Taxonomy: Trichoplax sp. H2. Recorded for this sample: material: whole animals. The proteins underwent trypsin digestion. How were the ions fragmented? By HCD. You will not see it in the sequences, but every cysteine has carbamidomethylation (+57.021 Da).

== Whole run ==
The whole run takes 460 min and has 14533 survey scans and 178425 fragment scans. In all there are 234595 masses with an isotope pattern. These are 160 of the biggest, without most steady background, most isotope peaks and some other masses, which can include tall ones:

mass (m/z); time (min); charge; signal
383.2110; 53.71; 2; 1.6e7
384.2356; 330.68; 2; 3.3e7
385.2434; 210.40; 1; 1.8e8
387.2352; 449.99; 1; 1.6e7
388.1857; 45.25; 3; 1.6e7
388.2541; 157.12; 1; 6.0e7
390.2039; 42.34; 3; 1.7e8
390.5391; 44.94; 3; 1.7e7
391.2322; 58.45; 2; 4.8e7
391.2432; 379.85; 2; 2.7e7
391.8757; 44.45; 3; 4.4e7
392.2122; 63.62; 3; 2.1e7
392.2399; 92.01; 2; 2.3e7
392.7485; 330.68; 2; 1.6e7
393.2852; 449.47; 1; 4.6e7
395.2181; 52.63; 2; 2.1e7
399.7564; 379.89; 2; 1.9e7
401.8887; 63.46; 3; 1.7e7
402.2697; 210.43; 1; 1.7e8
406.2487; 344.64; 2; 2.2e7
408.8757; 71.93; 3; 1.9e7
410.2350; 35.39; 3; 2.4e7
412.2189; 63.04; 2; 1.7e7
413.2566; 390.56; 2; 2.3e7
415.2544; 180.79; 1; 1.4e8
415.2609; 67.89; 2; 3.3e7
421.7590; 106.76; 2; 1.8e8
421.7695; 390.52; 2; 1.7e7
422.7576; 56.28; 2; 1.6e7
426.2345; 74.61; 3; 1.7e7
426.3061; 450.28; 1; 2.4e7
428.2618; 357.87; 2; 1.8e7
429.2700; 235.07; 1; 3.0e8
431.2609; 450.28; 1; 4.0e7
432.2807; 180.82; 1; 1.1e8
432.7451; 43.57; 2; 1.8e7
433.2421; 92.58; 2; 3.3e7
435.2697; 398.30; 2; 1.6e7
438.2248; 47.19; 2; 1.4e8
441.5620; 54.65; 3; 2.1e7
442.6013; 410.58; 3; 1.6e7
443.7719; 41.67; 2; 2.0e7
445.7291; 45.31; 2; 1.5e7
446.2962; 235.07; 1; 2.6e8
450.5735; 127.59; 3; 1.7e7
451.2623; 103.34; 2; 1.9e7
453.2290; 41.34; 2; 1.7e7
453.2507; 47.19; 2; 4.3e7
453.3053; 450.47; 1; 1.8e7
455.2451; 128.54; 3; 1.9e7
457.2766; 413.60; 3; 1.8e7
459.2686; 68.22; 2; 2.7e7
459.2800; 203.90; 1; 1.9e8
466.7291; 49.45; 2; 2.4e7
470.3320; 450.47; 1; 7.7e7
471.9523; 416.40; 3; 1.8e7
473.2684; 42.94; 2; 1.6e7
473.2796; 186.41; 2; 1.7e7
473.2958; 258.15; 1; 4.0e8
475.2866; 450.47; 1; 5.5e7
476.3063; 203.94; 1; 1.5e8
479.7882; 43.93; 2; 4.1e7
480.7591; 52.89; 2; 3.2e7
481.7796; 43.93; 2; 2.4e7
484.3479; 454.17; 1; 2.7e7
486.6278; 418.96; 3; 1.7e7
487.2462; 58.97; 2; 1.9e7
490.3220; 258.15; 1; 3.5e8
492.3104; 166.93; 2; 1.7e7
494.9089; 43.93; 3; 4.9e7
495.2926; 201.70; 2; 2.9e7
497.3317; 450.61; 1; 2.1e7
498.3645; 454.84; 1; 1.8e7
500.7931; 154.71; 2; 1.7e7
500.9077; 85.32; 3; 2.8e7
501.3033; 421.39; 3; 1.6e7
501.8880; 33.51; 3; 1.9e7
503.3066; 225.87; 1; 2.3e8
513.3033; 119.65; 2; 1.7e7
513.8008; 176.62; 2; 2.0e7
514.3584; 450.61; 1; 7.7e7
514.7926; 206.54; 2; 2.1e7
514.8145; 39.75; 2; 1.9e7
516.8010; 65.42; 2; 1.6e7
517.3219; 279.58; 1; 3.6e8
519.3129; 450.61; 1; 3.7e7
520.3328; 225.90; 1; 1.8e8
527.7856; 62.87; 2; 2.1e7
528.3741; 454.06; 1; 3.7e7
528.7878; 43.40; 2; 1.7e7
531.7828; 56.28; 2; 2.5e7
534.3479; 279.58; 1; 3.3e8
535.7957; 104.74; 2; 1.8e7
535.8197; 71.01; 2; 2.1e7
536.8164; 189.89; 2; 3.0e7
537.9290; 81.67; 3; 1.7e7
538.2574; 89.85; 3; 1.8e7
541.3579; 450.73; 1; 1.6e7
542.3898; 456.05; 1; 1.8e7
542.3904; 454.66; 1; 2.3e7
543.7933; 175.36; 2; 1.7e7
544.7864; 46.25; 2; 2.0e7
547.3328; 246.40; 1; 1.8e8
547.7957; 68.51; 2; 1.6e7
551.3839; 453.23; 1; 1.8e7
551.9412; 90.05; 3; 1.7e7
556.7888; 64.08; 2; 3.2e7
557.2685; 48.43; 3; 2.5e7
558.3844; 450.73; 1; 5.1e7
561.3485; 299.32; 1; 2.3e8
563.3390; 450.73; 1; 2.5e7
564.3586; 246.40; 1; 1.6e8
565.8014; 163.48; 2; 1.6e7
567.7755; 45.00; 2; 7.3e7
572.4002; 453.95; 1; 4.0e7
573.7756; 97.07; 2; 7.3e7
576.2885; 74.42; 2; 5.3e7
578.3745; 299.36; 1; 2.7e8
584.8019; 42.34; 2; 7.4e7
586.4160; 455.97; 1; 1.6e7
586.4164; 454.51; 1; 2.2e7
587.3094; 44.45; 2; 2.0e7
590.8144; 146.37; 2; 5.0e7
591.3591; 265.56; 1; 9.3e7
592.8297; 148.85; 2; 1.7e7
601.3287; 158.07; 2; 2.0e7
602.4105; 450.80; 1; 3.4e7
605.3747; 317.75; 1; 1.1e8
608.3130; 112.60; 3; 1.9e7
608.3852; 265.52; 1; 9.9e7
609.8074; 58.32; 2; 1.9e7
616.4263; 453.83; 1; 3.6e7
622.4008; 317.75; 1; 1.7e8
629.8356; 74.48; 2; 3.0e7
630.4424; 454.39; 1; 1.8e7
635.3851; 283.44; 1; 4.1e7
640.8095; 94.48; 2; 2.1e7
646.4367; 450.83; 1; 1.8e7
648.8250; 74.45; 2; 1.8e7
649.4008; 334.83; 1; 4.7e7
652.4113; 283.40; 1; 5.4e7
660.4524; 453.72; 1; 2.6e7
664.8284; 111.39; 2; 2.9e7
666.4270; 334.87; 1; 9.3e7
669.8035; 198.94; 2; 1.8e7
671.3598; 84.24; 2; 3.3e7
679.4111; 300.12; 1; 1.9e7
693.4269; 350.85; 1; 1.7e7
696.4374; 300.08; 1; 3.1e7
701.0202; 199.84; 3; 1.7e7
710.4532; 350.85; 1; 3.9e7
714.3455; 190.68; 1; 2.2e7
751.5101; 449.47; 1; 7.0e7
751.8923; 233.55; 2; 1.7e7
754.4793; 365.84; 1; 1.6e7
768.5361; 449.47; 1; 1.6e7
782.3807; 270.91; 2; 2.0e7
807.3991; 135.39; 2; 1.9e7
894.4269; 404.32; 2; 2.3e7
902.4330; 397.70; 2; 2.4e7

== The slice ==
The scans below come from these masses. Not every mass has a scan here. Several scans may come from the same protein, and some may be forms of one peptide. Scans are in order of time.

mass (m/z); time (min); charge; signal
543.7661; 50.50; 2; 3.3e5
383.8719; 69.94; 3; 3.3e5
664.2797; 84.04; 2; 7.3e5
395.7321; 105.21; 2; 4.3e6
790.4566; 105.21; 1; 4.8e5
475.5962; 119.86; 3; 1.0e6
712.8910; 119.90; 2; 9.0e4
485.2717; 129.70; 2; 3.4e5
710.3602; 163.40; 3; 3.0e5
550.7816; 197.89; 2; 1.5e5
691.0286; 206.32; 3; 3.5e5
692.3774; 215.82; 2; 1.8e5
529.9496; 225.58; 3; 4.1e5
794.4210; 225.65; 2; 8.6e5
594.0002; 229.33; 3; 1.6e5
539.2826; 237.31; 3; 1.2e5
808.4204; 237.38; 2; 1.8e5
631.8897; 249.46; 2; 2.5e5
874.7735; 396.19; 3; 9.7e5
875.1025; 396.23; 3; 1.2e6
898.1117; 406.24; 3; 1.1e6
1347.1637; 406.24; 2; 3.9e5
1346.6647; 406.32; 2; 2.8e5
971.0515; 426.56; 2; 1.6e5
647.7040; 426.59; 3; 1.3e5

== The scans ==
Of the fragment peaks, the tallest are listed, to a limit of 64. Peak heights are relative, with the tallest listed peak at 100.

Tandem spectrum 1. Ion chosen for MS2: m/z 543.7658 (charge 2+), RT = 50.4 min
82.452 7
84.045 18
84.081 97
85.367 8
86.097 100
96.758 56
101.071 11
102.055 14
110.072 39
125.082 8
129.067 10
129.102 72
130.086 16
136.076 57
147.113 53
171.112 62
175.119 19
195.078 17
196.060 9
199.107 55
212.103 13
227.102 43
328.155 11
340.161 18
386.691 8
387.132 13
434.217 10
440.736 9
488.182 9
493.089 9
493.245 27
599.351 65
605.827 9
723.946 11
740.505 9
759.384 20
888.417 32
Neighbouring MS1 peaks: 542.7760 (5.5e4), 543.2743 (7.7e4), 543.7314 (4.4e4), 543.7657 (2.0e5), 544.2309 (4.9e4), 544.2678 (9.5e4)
Fragment matches: 84.045 (imm E-H2O), 84.081 (imm K-NH3), 86.097 (imm L/I), 101.071 (imm Q), 102.055 (imm E), 129.102 (y1-H2O+), 130.086 (y1-NH3+), 147.113 (y1+), 171.112 (a2+), 199.107 (b2+), 212.103 (int PN), 227.102 (int PE), 328.155 (b3+), 340.161 (int PNQ), 387.132 (int PEC), 488.182 (b4+), 493.245 (y8++), 599.351 (y5+), 759.384 (y6+), 888.417 (y7+)
Assignment: TPECPNQIK (high, 99%)
From: MYND-type domain-containing protein (TRIADDRAFT_57374, B3RZ96, Trichoplax adhaerens)

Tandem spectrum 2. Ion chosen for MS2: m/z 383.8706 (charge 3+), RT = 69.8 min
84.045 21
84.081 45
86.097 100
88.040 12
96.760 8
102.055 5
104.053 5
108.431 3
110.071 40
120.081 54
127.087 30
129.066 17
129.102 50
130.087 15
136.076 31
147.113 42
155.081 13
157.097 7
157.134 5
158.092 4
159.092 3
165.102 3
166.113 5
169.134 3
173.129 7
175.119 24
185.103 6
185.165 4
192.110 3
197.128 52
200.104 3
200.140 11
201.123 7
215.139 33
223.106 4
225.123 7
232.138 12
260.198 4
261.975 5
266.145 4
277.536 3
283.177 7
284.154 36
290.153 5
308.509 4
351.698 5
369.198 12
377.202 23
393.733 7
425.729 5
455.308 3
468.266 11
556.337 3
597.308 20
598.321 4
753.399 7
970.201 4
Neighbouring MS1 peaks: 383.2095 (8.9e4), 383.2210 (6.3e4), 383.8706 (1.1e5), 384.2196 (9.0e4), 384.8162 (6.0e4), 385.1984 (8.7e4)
Fragment matches: 84.045 (imm E-H2O), 86.097 (imm L/I), 102.055 (a1+), 110.071 (imm H), 158.092 (y1-NH3+), 175.119 (y1+), 185.103 (y3++), 215.139 (a2+), 225.123 (b2-H2O+), 232.138 (y2+), 284.154 (y8+++), 290.153 (y5-H2O++), 369.198 (y3+), 377.202 (y7++), 425.729 (y8++), 468.266 (y4+), 597.308 (y5+), 753.399 (y7+)
Assignment: EIGPGVEVHGR (high, 99%)
From: a variant or close relative of b(0,+)-type amino acid transporter 1 (TRIADDRAFT_35818, B3RV89, Trichoplax adhaerens)

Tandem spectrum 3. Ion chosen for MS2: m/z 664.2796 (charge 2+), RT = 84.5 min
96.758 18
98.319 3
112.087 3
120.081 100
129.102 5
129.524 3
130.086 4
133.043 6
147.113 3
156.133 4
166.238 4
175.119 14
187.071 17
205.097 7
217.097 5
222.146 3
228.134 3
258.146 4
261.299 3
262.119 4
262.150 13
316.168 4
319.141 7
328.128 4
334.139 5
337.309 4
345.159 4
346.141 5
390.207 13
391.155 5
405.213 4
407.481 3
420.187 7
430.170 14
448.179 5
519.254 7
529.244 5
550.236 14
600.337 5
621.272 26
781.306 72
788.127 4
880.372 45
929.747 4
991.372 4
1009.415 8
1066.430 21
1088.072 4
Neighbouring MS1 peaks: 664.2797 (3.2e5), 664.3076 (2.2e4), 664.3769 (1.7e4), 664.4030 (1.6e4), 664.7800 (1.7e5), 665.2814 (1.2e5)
Fragment matches: 112.087 (imm R-NH3), 120.081 (imm F), 133.043 (imm C(cam)), 175.119 (y1+), 187.071 (int GE), 205.097 (int GF), 262.119 (b3+), 262.150 (y2+), 319.141 (b4+), 334.139 (int FGE), 390.207 (y3+), 391.155 (y6++), 420.187 (a5+), 430.170 (b5-H2O+), 448.179 (b5+), 529.244 (b6-H2O+), 550.236 (y4+), 621.272 (y5+), 781.306 (y6+), 880.372 (y7+), 1009.415 (y8+), 1066.430 (y9+)
Assignment: GGFGEVCACQSR (high, 99%)
From: G protein-coupled receptor kinase (TRIADDRAFT_28308, B3S3B4, Trichoplax adhaerens)

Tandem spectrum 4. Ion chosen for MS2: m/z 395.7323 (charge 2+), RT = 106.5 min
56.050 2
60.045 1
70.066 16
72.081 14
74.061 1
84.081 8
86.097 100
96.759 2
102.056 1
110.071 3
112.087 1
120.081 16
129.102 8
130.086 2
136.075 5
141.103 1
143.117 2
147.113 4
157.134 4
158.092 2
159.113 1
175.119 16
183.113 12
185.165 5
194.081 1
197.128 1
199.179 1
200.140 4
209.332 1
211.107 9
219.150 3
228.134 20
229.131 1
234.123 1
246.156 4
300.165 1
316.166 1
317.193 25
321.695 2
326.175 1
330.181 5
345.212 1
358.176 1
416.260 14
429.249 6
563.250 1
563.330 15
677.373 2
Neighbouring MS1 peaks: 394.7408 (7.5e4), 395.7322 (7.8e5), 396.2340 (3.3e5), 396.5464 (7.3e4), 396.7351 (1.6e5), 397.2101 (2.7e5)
Fragment matches: 72.081 (imm V), 86.097 (imm L/I), 112.087 (imm R-NH3), 120.081 (imm F), 158.092 (y1-NH3+), 175.119 (y1+), 200.140 (a2+), 211.107 (b2-NH3+), 228.134 (b2+), 229.131 (y2-NH3+), 246.156 (y2+), 300.165 (y3-NH3+), 317.193 (y3+), 358.176 (b3-NH3+), 416.260 (y4+), 563.330 (y5+), 677.373 (y6+)
Assignment: LNFVAAR (high, 99%)
From: b(0,+)-type amino acid transporter 1 (TRIADDRAFT_35818, B3RV89, Trichoplax adhaerens)

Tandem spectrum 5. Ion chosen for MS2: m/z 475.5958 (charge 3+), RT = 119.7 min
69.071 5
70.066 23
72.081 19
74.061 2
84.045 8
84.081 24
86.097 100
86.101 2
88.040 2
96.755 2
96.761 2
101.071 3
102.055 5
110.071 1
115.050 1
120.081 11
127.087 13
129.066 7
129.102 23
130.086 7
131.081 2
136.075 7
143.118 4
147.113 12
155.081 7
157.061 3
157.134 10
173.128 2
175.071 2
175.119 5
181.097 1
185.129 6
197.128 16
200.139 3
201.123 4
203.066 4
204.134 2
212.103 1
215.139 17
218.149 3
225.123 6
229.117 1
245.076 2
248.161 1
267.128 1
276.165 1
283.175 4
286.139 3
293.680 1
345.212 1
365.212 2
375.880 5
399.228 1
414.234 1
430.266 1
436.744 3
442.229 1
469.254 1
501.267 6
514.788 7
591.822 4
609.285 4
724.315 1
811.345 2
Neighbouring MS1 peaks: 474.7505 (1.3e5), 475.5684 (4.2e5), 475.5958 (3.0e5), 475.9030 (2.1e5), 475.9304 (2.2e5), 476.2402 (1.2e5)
Fragment matches: 70.066 (imm P), 72.081 (imm V), 74.061 (y1++), 84.045 (imm E-H2O), 84.081 (imm K-NH3), 86.097 (imm L/I), 102.055 (a1+), 127.087 (int GP-CO), 129.102 (y1-H2O+), 130.086 (y1-NH3+), 147.113 (y1+), 155.081 (int GP), 212.103 (int GPG), 215.139 (a2+), 225.123 (b2-H2O+), 229.117 (y4-NH3++), 248.161 (y2+), 286.139 (int GVE), 345.212 (y3+), 375.880 (y10+++), 436.744 (y7++), 514.788 (y9++), 591.822 (y11++)
Assignment: EIGPGVEIREPTK (high, 99%)
From: b(0,+)-type amino acid transporter 1 (TRIADDRAFT_35818, B3RV89, Trichoplax adhaerens)

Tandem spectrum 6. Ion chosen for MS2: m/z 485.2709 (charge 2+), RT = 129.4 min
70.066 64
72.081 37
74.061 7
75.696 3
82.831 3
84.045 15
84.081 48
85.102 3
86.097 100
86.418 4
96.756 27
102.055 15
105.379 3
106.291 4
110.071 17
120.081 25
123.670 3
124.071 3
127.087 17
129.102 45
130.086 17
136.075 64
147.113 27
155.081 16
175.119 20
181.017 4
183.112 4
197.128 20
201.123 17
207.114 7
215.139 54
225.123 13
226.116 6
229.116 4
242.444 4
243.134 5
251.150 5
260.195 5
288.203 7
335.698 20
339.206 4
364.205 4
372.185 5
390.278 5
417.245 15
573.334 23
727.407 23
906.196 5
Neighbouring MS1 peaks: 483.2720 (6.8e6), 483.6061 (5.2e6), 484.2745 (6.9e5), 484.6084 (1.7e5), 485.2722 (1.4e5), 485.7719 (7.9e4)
Fragment matches: 70.066 (imm P), 72.081 (imm V), 84.045 (imm E-H2O), 86.097 (imm L/I), 102.055 (a1+), 127.087 (int GP-CO), 155.081 (int GP), 175.119 (y1+), 201.123 (int VE-CO), 215.139 (a2+), 225.123 (b2-H2O+), 229.116 (int VE), 243.134 (b2+), 288.203 (y2+), 335.698 (y6++), 364.205 (y7++), 417.245 (y3+), 573.334 (y5+), 727.407 (y7+)
Assignment: EIGPGVEIR (fairly high, 85%)
From: b(0,+)-type amino acid transporter 1 (TRIADDRAFT_35818, B3RV89, Trichoplax adhaerens)

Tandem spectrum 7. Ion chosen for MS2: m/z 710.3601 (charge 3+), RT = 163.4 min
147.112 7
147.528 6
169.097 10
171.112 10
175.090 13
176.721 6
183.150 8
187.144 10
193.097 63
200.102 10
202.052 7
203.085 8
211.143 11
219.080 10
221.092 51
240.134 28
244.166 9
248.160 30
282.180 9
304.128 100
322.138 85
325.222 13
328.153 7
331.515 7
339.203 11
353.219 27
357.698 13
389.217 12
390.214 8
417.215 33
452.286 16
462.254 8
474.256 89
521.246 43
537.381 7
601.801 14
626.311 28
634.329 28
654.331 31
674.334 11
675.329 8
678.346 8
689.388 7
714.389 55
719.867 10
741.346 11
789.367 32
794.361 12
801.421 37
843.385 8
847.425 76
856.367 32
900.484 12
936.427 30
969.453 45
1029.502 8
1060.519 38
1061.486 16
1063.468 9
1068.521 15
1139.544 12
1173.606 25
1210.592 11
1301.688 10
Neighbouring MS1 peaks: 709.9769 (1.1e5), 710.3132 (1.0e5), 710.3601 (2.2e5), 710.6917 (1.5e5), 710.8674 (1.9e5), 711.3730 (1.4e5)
Fragment matches: 183.150 (int IP-CO), 193.097 (a2+), 211.143 (int IP), 221.092 (b2+), 304.128 (b3-H2O+), 322.138 (b3+), 357.698 (y6++), 521.246 (int PTGHQ), 634.329 (int PTGHQI), 714.389 (y6+), 719.867 (y12++), 801.421 (y7+), 847.425 (y15++), 900.484 (y8+), 1060.519 (y9+), 1173.606 (y10+)
Assignment: GYTIPTGHQICVSPTVNQR at M+1 (high, 99%)
From: Lanosterol 14-alpha demethylase (TRIADDRAFT_22681, B3RQX0, Trichoplax adhaerens)

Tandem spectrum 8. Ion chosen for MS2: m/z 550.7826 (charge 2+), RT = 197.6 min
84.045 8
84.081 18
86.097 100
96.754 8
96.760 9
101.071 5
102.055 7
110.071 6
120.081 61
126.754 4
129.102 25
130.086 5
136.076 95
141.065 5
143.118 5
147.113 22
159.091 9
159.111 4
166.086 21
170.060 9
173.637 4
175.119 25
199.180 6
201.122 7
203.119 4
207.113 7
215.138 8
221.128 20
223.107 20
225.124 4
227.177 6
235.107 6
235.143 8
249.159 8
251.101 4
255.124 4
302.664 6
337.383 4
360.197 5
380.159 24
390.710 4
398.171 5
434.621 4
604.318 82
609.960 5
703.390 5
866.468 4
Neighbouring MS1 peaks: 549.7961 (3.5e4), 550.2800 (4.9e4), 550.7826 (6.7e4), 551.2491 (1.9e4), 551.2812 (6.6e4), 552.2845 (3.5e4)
Fragment matches: 120.081 (imm F), 136.076 (imm Y), 175.119 (y1+), 207.113 (a2+), 223.107 (int SY-CO), 235.107 (b2+), 251.101 (int SY), 302.664 (y6++), 360.197 (y4+), 380.159 (b3-H2O+), 398.171 (b3+), 604.318 (y6+), 703.390 (y7+)
Assignment: FSYVPFGAGR (fairly high, 90%)
From: Lanosterol 14-alpha demethylase (TRIADDRAFT_22681, B3RQX0, Trichoplax adhaerens)

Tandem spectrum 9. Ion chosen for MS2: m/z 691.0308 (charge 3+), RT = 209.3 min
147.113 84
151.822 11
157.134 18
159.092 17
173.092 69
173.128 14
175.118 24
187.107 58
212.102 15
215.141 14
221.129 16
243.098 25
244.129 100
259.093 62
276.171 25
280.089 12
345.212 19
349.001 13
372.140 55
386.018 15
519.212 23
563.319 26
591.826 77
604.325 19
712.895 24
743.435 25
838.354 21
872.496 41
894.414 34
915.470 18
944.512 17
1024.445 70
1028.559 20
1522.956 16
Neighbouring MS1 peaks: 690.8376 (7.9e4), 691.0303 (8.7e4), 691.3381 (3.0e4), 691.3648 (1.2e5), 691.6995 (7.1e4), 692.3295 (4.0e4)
Compared with scan 5, this peptide measures about 646.30 Da heavier. Shared peaks include that scan's y1+, y3+ and y11++.
Fragment matches: 147.113 (y1+), 212.102 (int GPG), 243.098 (b2+), 345.212 (y3+), 372.140 (b3+), 519.212 (b4+), 563.319 (y10++), 591.826 (y11++), 712.895 (y13++), 743.435 (y6+), 872.496 (y7+), 1028.559 (y9+)
Assignment: [Acetyl]-AEEFKEIGPGVEIREPTK (high, 99%)
From: b(0,+)-type amino acid transporter 1 (TRIADDRAFT_35818, B3RV89, Trichoplax adhaerens)

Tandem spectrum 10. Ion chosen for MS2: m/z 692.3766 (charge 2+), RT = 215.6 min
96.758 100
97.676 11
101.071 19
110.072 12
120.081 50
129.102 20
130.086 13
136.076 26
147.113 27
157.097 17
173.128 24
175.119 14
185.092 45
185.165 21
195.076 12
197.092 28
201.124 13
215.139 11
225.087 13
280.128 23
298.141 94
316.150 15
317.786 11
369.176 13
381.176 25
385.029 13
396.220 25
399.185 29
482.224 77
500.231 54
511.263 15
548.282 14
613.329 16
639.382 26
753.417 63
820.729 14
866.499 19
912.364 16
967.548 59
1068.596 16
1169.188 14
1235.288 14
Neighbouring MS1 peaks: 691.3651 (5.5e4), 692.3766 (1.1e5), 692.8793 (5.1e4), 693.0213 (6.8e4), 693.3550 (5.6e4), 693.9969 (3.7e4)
Fragment matches: 129.102 (y1-H2O+), 130.086 (y1-NH3+), 147.113 (y1+), 197.092 (b2-H2O+), 215.139 (int TI), 298.141 (b3-H2O+), 316.150 (b3+), 396.220 (int NPLA), 399.185 (b4-H2O+), 500.231 (b5-H2O+), 613.329 (b6-H2O+), 639.382 (y6+), 753.417 (y7+), 866.499 (y8+), 967.548 (y9+), 1068.596 (y10+)
Assignment: [Acetyl]-ATTTTINPLANPK (high, 99%)
From: MYND-type domain-containing protein (TRIADDRAFT_57374, B3RZ96, Trichoplax adhaerens)

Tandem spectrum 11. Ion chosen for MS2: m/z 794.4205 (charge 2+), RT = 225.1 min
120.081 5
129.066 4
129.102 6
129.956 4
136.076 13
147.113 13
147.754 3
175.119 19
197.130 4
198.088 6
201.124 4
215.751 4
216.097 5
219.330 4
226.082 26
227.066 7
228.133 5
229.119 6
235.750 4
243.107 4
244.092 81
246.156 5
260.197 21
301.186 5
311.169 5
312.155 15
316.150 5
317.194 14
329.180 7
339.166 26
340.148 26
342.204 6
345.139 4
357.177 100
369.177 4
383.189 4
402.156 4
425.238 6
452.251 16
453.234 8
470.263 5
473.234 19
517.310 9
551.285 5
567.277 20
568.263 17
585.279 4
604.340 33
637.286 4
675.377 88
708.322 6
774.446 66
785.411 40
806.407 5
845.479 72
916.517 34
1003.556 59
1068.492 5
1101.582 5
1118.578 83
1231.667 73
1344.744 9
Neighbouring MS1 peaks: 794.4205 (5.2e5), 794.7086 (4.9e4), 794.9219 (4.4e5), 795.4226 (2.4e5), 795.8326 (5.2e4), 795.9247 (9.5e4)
Fragment matches: 175.119 (y1+), 201.124 (int TV), 216.097 (a2+), 226.082 (b2-H2O+), 227.066 (b2-NH3+), 229.119 (int DI), 244.092 (b2+), 246.156 (y2+), 316.150 (int LDS), 317.194 (y3+), 329.180 (a3+), 339.166 (b3-H2O+), 340.148 (b3-NH3+), 342.204 (int DIL), 345.139 (int DSAA), 357.177 (b3+), 452.251 (b4-H2O+), 453.234 (b4-NH3+), 470.263 (b4+), 517.310 (y5+), 551.285 (y12-NH3++), 567.277 (b5-H2O+), 568.263 (b5-NH3+), 585.279 (b5+), 604.340 (y6+), 675.377 (y7+), 774.446 (y8+), 785.411 (precursor-H2O++), 845.479 (y9+), 916.517 (y10+), 1003.556 (y11+), 1118.578 (y12+), 1231.667 (y13+), 1344.744 (y14+)
Assignment: QDILDSAAVASTVAAR (high, 99%)
From: b(0,+)-type amino acid transporter 1 (TRIADDRAFT_35818, B3RV89, Trichoplax adhaerens)

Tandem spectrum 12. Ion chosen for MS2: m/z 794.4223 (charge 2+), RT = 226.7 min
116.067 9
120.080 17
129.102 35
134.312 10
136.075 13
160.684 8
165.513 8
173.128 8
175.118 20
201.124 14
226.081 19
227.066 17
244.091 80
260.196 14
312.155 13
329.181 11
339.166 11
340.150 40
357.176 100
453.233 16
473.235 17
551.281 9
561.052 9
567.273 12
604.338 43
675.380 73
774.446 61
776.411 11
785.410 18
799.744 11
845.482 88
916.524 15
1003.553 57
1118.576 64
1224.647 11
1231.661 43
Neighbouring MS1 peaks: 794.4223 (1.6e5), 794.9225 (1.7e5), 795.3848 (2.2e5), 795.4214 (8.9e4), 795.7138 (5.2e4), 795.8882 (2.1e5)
Same precursor as scan 11, but 2 min later. The peaks in common include scan 11's y6+, y7+, y8+, y9+, y10+, y11+, y12+ and y13+.
Fragment matches: 173.128 (int TV-CO), 175.118 (y1+), 201.124 (int TV), 226.081 (b2-H2O+), 227.066 (b2-NH3+), 244.091 (b2+), 329.181 (a3+), 339.166 (b3-H2O+), 340.150 (b3-NH3+), 357.176 (b3+), 453.233 (b4-NH3+), 551.281 (y12-NH3++), 567.273 (b5-H2O+), 604.338 (y6+), 675.380 (y7+), 774.446 (y8+), 785.410 (precursor-H2O++), 845.482 (y9+), 916.524 (y10+), 1003.553 (y11+), 1118.576 (y12+), 1231.661 (y13+)
Assignment: QDILDSAAVASTVAAR (high, 99%)
From: b(0,+)-type amino acid transporter 1 (TRIADDRAFT_35818, B3RV89, Trichoplax adhaerens)

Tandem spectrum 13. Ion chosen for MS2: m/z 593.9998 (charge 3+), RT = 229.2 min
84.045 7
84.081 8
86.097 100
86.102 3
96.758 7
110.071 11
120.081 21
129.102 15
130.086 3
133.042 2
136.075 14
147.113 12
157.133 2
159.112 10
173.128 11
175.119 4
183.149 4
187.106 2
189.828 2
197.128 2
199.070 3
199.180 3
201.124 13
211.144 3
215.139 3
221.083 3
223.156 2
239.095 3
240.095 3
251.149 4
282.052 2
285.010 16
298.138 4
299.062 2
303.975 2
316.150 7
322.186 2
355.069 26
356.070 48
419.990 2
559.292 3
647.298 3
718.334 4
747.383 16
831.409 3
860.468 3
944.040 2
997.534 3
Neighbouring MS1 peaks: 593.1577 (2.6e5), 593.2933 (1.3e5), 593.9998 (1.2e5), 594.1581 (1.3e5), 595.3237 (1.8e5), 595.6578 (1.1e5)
Fragment matches: 84.045 (imm E-H2O), 84.081 (imm K-NH3), 86.097 (imm L/I), 110.071 (imm H), 129.102 (y1-H2O+), 130.086 (y1-NH3+), 147.113 (y1+), 173.128 (a2+), 183.149 (int IP-CO), 201.124 (b2+), 211.144 (int IP), 223.156 (int IH-CO), 251.149 (int IH), 298.138 (b3-H2O+), 316.150 (b3+), 322.186 (int AIH), 747.383 (y7+), 860.468 (y8+), 997.534 (y9+)
Assignment: ISDLGLAIHIPSSETVK (fairly high, 90%)
From: G protein-coupled receptor kinase (TRIADDRAFT_28308, B3S3B4, Trichoplax adhaerens)

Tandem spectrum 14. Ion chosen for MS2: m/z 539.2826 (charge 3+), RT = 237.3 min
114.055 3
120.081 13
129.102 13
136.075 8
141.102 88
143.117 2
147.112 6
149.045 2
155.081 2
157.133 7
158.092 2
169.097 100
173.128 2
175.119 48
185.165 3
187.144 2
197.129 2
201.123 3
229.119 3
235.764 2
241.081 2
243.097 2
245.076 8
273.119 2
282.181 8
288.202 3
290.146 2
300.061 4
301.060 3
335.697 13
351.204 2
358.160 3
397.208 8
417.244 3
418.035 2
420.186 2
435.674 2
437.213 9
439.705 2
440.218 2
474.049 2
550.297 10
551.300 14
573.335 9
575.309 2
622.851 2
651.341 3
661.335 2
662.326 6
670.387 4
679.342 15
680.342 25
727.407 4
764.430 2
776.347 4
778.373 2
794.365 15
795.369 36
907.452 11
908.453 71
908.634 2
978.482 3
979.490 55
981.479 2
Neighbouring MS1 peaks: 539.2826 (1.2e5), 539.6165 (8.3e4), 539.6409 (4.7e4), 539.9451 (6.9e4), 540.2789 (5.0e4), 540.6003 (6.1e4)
Compared with scan 9, this peptide measures about 455.24 Da lighter. Shared peaks include scan 9's b2+. Moved by the same mass, divided by the ion's charge: scan 9's y7+ to 417.244 (y3+ here), y10++ to 335.697 (y6++ here).
Fragment matches: 114.055 (b1+), 120.081 (imm F), 158.092 (y1-NH3+), 175.119 (y1+), 243.097 (b2+), 288.202 (y2+), 335.697 (y6++), 417.244 (y3+), 573.335 (y5+), 622.851 (y11++), 670.387 (y6+), 727.407 (y7+), 776.347 (b6+)
Assignment: [Acetyl]-AEEFKEIGPGVEIR (high, 99%)
From: b(0,+)-type amino acid transporter 1 (TRIADDRAFT_35818, B3RV89, Trichoplax adhaerens)

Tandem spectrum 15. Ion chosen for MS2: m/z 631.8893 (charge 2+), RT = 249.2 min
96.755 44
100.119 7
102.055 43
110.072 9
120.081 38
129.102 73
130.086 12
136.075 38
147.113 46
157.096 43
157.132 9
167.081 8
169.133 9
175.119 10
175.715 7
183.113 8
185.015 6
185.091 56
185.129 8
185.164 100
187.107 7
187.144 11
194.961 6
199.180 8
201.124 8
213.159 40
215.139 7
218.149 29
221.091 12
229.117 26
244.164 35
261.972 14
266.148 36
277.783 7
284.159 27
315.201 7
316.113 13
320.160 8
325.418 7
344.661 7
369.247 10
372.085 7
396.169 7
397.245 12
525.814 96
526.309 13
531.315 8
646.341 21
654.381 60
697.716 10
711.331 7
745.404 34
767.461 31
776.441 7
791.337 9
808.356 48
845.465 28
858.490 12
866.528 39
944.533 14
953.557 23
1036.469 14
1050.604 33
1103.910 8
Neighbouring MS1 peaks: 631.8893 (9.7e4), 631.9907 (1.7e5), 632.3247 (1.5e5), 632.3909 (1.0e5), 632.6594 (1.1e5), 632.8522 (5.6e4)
Fragment matches: 102.055 (imm E), 129.102 (y1-H2O+), 130.086 (y1-NH3+), 147.113 (y1+), 185.164 (a2+), 213.159 (b2+), 244.164 (y2+), 266.148 (int PSV-H2O), 284.159 (int PSV), 315.201 (y3+), 369.247 (a4+), 397.245 (b4+), 525.814 (y10++), 654.381 (y6+), 767.461 (y7+), 866.528 (y8+), 953.557 (y9+), 1050.604 (y10+)
Assignment: VLPSVLPEIAPK (high, 99%)
From: Ribose-phosphate pyrophosphokinase N-terminal domain-containing protein (TRIADDRAFT_50794, B3S6Z0, Trichoplax adhaerens)
Likely co-fragmented peptide: ELHDANAGVELVDEALAK, charge 3, m/z 631.99; its peaks: 218.149 (y2+), 531.315 (y5+), 646.341 (y6+), 745.404 (y7+), 808.356 (b8+), 858.490 (y8+), 1036.469 (b10+)

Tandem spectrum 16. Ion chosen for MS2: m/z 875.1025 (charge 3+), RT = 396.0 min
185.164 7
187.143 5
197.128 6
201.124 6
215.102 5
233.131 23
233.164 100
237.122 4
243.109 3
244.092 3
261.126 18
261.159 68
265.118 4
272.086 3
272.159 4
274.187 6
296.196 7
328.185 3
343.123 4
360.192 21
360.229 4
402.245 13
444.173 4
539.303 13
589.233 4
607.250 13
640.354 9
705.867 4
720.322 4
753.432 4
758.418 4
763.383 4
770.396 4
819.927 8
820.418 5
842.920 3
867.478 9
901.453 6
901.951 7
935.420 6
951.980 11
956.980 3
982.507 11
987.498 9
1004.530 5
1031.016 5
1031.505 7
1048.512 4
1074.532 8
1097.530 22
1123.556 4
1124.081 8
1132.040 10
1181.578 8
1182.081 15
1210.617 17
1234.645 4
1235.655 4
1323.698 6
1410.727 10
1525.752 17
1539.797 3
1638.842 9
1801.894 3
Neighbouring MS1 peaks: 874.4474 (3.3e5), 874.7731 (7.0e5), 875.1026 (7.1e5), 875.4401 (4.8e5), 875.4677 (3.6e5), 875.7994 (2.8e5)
Fragment matches: 201.124 (int SL), 215.102 (int VD), 233.164 (a2+), 237.122 (int TY-CO), 261.159 (b2+), 265.118 (int TY), 274.187 (y2+), 328.185 (int LVD), 360.229 (b3+), 402.245 (y3+), 539.303 (y4+), 640.354 (y5+), 705.867 (y12++), 753.432 (y6+), 763.383 (y13++), 819.927 (y14++), 867.478 (y7+), 901.453 (y15++), 901.951 (y15++ isotope), 951.980 (y16++), 982.507 (y8+), 987.498 (y17++), 1031.016 (y18++), 1074.532 (y19++), 1132.040 (y20++), 1181.578 (y21++), 1182.081 (y21++ isotope), 1210.617 (y10+), 1323.698 (y11+), 1410.727 (y12+), 1638.842 (y14+), 1801.894 (y15+)
Assignment: FLVDSSATYLDSLIDDNLTHQVR at M+1 (fairly high, 90%)
From: G protein-coupled receptor kinase (TRIADDRAFT_28308, B3S3B4, Trichoplax adhaerens)

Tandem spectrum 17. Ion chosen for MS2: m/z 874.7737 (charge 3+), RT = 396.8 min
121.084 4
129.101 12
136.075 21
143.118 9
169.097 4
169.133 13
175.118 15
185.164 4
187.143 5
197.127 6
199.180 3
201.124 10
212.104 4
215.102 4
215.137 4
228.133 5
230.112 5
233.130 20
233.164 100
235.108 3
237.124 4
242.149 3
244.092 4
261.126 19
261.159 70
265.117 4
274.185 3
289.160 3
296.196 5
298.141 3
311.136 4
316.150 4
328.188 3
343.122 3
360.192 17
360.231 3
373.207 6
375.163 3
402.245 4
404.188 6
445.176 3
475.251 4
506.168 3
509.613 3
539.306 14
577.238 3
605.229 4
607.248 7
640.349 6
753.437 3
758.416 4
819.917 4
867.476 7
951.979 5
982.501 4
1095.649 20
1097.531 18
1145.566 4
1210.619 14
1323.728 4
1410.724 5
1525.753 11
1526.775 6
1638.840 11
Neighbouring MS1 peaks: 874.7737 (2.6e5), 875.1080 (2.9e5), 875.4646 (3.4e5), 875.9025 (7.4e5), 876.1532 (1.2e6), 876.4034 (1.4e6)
Fragment matches: 136.075 (imm Y), 175.118 (y1+), 187.143 (int LT-CO), 197.127 (int LT-H2O), 201.124 (int SL), 215.102 (int VD), 215.137 (int LT), 228.133 (int NL), 233.164 (a2+), 237.124 (int TY-CO), 261.159 (b2+), 265.117 (int TY), 274.185 (y2+), 316.150 (int LDS), 328.188 (int LVD), 360.231 (b3+), 402.245 (y3+), 475.251 (b4+), 539.306 (y4+), 640.349 (y5+), 753.437 (y6+), 819.917 (y14++), 867.476 (y7+), 951.979 (y16++), 982.501 (y8+), 1097.531 (b10+), 1210.619 (y10+), 1410.724 (y12+), 1525.753 (b14+), 1638.840 (y14+)
Assignment: FLVDSSATYLDSLIDDNLTHQVR (high, 99%)
From: G protein-coupled receptor kinase (TRIADDRAFT_28308, B3S3B4, Trichoplax adhaerens)

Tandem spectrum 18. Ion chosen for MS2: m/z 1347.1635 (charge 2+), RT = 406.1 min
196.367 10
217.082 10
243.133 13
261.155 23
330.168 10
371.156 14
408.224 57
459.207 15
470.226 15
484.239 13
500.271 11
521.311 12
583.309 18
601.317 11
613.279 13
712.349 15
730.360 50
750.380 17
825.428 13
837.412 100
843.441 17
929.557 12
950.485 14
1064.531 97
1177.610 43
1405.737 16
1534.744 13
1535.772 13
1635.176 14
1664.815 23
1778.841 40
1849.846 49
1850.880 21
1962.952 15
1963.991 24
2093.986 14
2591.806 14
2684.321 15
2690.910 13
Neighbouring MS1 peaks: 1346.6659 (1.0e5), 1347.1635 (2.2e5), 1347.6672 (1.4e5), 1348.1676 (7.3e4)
Fragment matches: 217.082 (int SE), 243.133 (int EL), 261.155 (y2+), 408.224 (y3+), 459.207 (int SELE), 470.226 (b5-H2O+), 521.311 (y4+), 583.309 (b6-H2O+), 601.317 (b6+), 712.349 (b7-H2O+), 730.360 (b7+), 750.380 (y6+), 825.428 (b8-H2O+), 837.412 (y7+), 843.441 (b8+), 950.485 (y8+), 1064.531 (y9+), 1177.610 (y10+), 1405.737 (y12+), 1778.841 (y15+), 1849.846 (y16+), 1962.952 (y17+)
Assignment: TAVSELEIADEEDIINLSNDIFNK at M+1 (high, 99%)
From: G protein-coupled receptor kinase (TRIADDRAFT_28308, B3S3B4, Trichoplax adhaerens)

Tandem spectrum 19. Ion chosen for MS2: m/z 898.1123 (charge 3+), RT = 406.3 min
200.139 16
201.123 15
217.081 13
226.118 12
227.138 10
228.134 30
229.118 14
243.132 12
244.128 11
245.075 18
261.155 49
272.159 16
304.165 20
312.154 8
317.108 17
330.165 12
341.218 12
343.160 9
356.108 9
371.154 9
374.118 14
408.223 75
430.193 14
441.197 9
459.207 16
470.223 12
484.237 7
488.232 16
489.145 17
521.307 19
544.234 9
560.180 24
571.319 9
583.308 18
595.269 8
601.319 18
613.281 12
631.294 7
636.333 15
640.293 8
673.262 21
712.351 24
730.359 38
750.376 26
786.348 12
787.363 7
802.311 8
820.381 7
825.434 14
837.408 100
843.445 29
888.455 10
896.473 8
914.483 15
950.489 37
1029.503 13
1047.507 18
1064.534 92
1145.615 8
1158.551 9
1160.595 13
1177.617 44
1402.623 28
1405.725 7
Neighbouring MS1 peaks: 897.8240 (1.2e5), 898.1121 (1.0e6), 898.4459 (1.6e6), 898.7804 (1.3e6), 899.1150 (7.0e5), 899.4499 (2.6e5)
Fragment matches: 200.139 (int IN-CO), 201.123 (int LS), 217.081 (int SE), 228.134 (int IN), 229.118 (int DI), 243.132 (int EL), 244.128 (y2-NH3+), 245.075 (int DE), 261.155 (y2+), 272.159 (b3+), 312.154 (int SEL-H2O), 317.108 (int SND), 330.165 (int SEL), 341.218 (int IIN), 343.160 (int NDI), 356.108 (int DEE-H2O), 374.118 (int DEE), 408.223 (y3+), 430.193 (int LSND), 459.207 (int SELE), 470.223 (b5-H2O+), 488.232 (b5+), 489.145 (int DEED), 521.307 (y4+), 583.308 (b6-H2O+), 601.319 (b6+), 636.333 (y5+), 712.351 (b7-H2O+), 730.359 (b7+), 750.376 (y6+), 820.381 (y7-NH3+), 825.434 (b8-H2O+), 837.408 (y7+), 843.445 (b8+), 896.473 (b9-H2O+), 914.483 (b9+), 950.489 (y8+), 1029.503 (b10+), 1047.507 (y9-NH3+), 1064.534 (y9+), 1158.551 (b11+), 1160.595 (y10-NH3+), 1177.617 (y10+), 1402.623 (b13+), 1405.725 (y12+)
Assignment: TAVSELEIADEEDIINLSNDIFNK (high, 99%)
From: G protein-coupled receptor kinase (TRIADDRAFT_28308, B3S3B4, Trichoplax adhaerens)

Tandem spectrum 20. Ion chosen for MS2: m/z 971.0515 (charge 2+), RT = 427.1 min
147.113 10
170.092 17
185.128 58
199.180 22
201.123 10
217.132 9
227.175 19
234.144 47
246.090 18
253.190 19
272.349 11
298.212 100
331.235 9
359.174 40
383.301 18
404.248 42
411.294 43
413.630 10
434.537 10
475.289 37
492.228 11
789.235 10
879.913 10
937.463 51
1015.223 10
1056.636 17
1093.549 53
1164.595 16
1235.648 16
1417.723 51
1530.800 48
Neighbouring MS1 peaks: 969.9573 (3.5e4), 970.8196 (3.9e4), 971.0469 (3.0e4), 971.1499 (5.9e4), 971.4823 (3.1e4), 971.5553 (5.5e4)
Fragment matches: 147.113 (y1+), 185.128 (b2+), 298.212 (b3+), 383.301 (a4+), 411.294 (b4+), 1056.636 (y9+), 1417.723 (y12+), 1530.800 (y13+)
Assignment: IAIIIDDMIDNLDLLLK (fairly high, 90%)
From: Ribose-phosphate pyrophosphokinase N-terminal domain-containing protein (TRIADDRAFT_50794, B3S6Z0, Trichoplax adhaerens)

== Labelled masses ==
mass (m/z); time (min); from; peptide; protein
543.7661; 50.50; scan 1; TPECPNQIK; MYND-type domain-containing protein (B3RZ96)
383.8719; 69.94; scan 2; EIGPGVEVHGR; a variant or close relative of b(0,+)-type amino acid transporter 1 (B3RV89)
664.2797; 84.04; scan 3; GGFGEVCACQSR; G protein-coupled receptor kinase (B3S3B4)
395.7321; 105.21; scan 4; LNFVAAR; b(0,+)-type amino acid transporter 1 (B3RV89)
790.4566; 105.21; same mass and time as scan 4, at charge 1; LNFVAAR; b(0,+)-type amino acid transporter 1 (B3RV89)
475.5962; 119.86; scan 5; EIGPGVEIREPTK; b(0,+)-type amino acid transporter 1 (B3RV89)
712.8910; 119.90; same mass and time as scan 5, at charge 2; EIGPGVEIREPTK; b(0,+)-type amino acid transporter 1 (B3RV89)
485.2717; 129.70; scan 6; EIGPGVEIR; b(0,+)-type amino acid transporter 1 (B3RV89)
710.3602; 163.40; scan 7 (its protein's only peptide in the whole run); GYTIPTGHQICVSPTVNQR at M+1; Lanosterol 14-alpha demethylase (B3RQX0) (rests on one peptide)
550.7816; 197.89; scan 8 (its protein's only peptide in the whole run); FSYVPFGAGR; Lanosterol 14-alpha demethylase (B3RQX0) (rests on one peptide)
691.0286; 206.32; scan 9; [Acetyl]-AEEFKEIGPGVEIREPTK; b(0,+)-type amino acid transporter 1 (B3RV89)
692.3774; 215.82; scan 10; [Acetyl]-ATTTTINPLANPK; MYND-type domain-containing protein (B3RZ96)
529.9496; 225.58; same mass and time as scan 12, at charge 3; QDILDSAAVASTVAAR; b(0,+)-type amino acid transporter 1 (B3RV89)
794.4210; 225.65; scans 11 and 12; QDILDSAAVASTVAAR; b(0,+)-type amino acid transporter 1 (B3RV89)
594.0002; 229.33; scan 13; ISDLGLAIHIPSSETVK; G protein-coupled receptor kinase (B3S3B4)
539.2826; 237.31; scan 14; [Acetyl]-AEEFKEIGPGVEIR; b(0,+)-type amino acid transporter 1 (B3RV89)
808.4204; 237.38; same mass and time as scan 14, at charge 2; [Acetyl]-AEEFKEIGPGVEIR; b(0,+)-type amino acid transporter 1 (B3RV89)
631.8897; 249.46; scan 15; VLPSVLPEIAPK; Ribose-phosphate pyrophosphokinase N-terminal domain-containing protein (B3S6Z0)
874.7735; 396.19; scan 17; FLVDSSATYLDSLIDDNLTHQVR; G protein-coupled receptor kinase (B3S3B4)
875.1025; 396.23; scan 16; FLVDSSATYLDSLIDDNLTHQVR at M+1; G protein-coupled receptor kinase (B3S3B4)
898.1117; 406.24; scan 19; TAVSELEIADEEDIINLSNDIFNK; G protein-coupled receptor kinase (B3S3B4)
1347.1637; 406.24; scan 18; TAVSELEIADEEDIINLSNDIFNK at M+1; G protein-coupled receptor kinase (B3S3B4)
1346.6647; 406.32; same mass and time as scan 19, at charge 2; TAVSELEIADEEDIINLSNDIFNK; G protein-coupled receptor kinase (B3S3B4)
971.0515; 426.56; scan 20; IAIIIDDMIDNLDLLLK; Ribose-phosphate pyrophosphokinase N-terminal domain-containing protein (B3S6Z0)
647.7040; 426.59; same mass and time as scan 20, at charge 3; IAIIIDDMIDNLDLLLK; Ribose-phosphate pyrophosphokinase N-terminal domain-containing protein (B3S6Z0)

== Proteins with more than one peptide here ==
- Scans 1 and 10: 2 peptides of MYND-type domain-containing protein (TRIADDRAFT_57374, B3RZ96, Trichoplax adhaerens). These scans cover residues 2-14 and 166-174 of its 368 residues.
- Scans 2, 4, 5, 6, 9, 11, 12 and 14: 7 peptides of b(0,+)-type amino acid transporter 1 (TRIADDRAFT_35818, B3RV89, Trichoplax adhaerens) or of its close relatives.
- Scans 3, 13, 16, 17, 18 and 19: 4 peptides of G protein-coupled receptor kinase (TRIADDRAFT_28308, B3S3B4, Trichoplax adhaerens). These scans cover residues 85-131, 196-207 and 329-345 of its 571 residues.
- Scans 7 and 8: 2 peptides of Lanosterol 14-alpha demethylase (TRIADDRAFT_22681, B3RQX0, Trichoplax adhaerens). These scans cover residues 334-352 and 379-388 of its 445 residues.
- Scans 15 and 20: 2 peptides of Ribose-phosphate pyrophosphokinase N-terminal domain-containing protein (TRIADDRAFT_50794, B3S6Z0, Trichoplax adhaerens). These scans cover residues 217-228 and 243-259 of its 346 residues.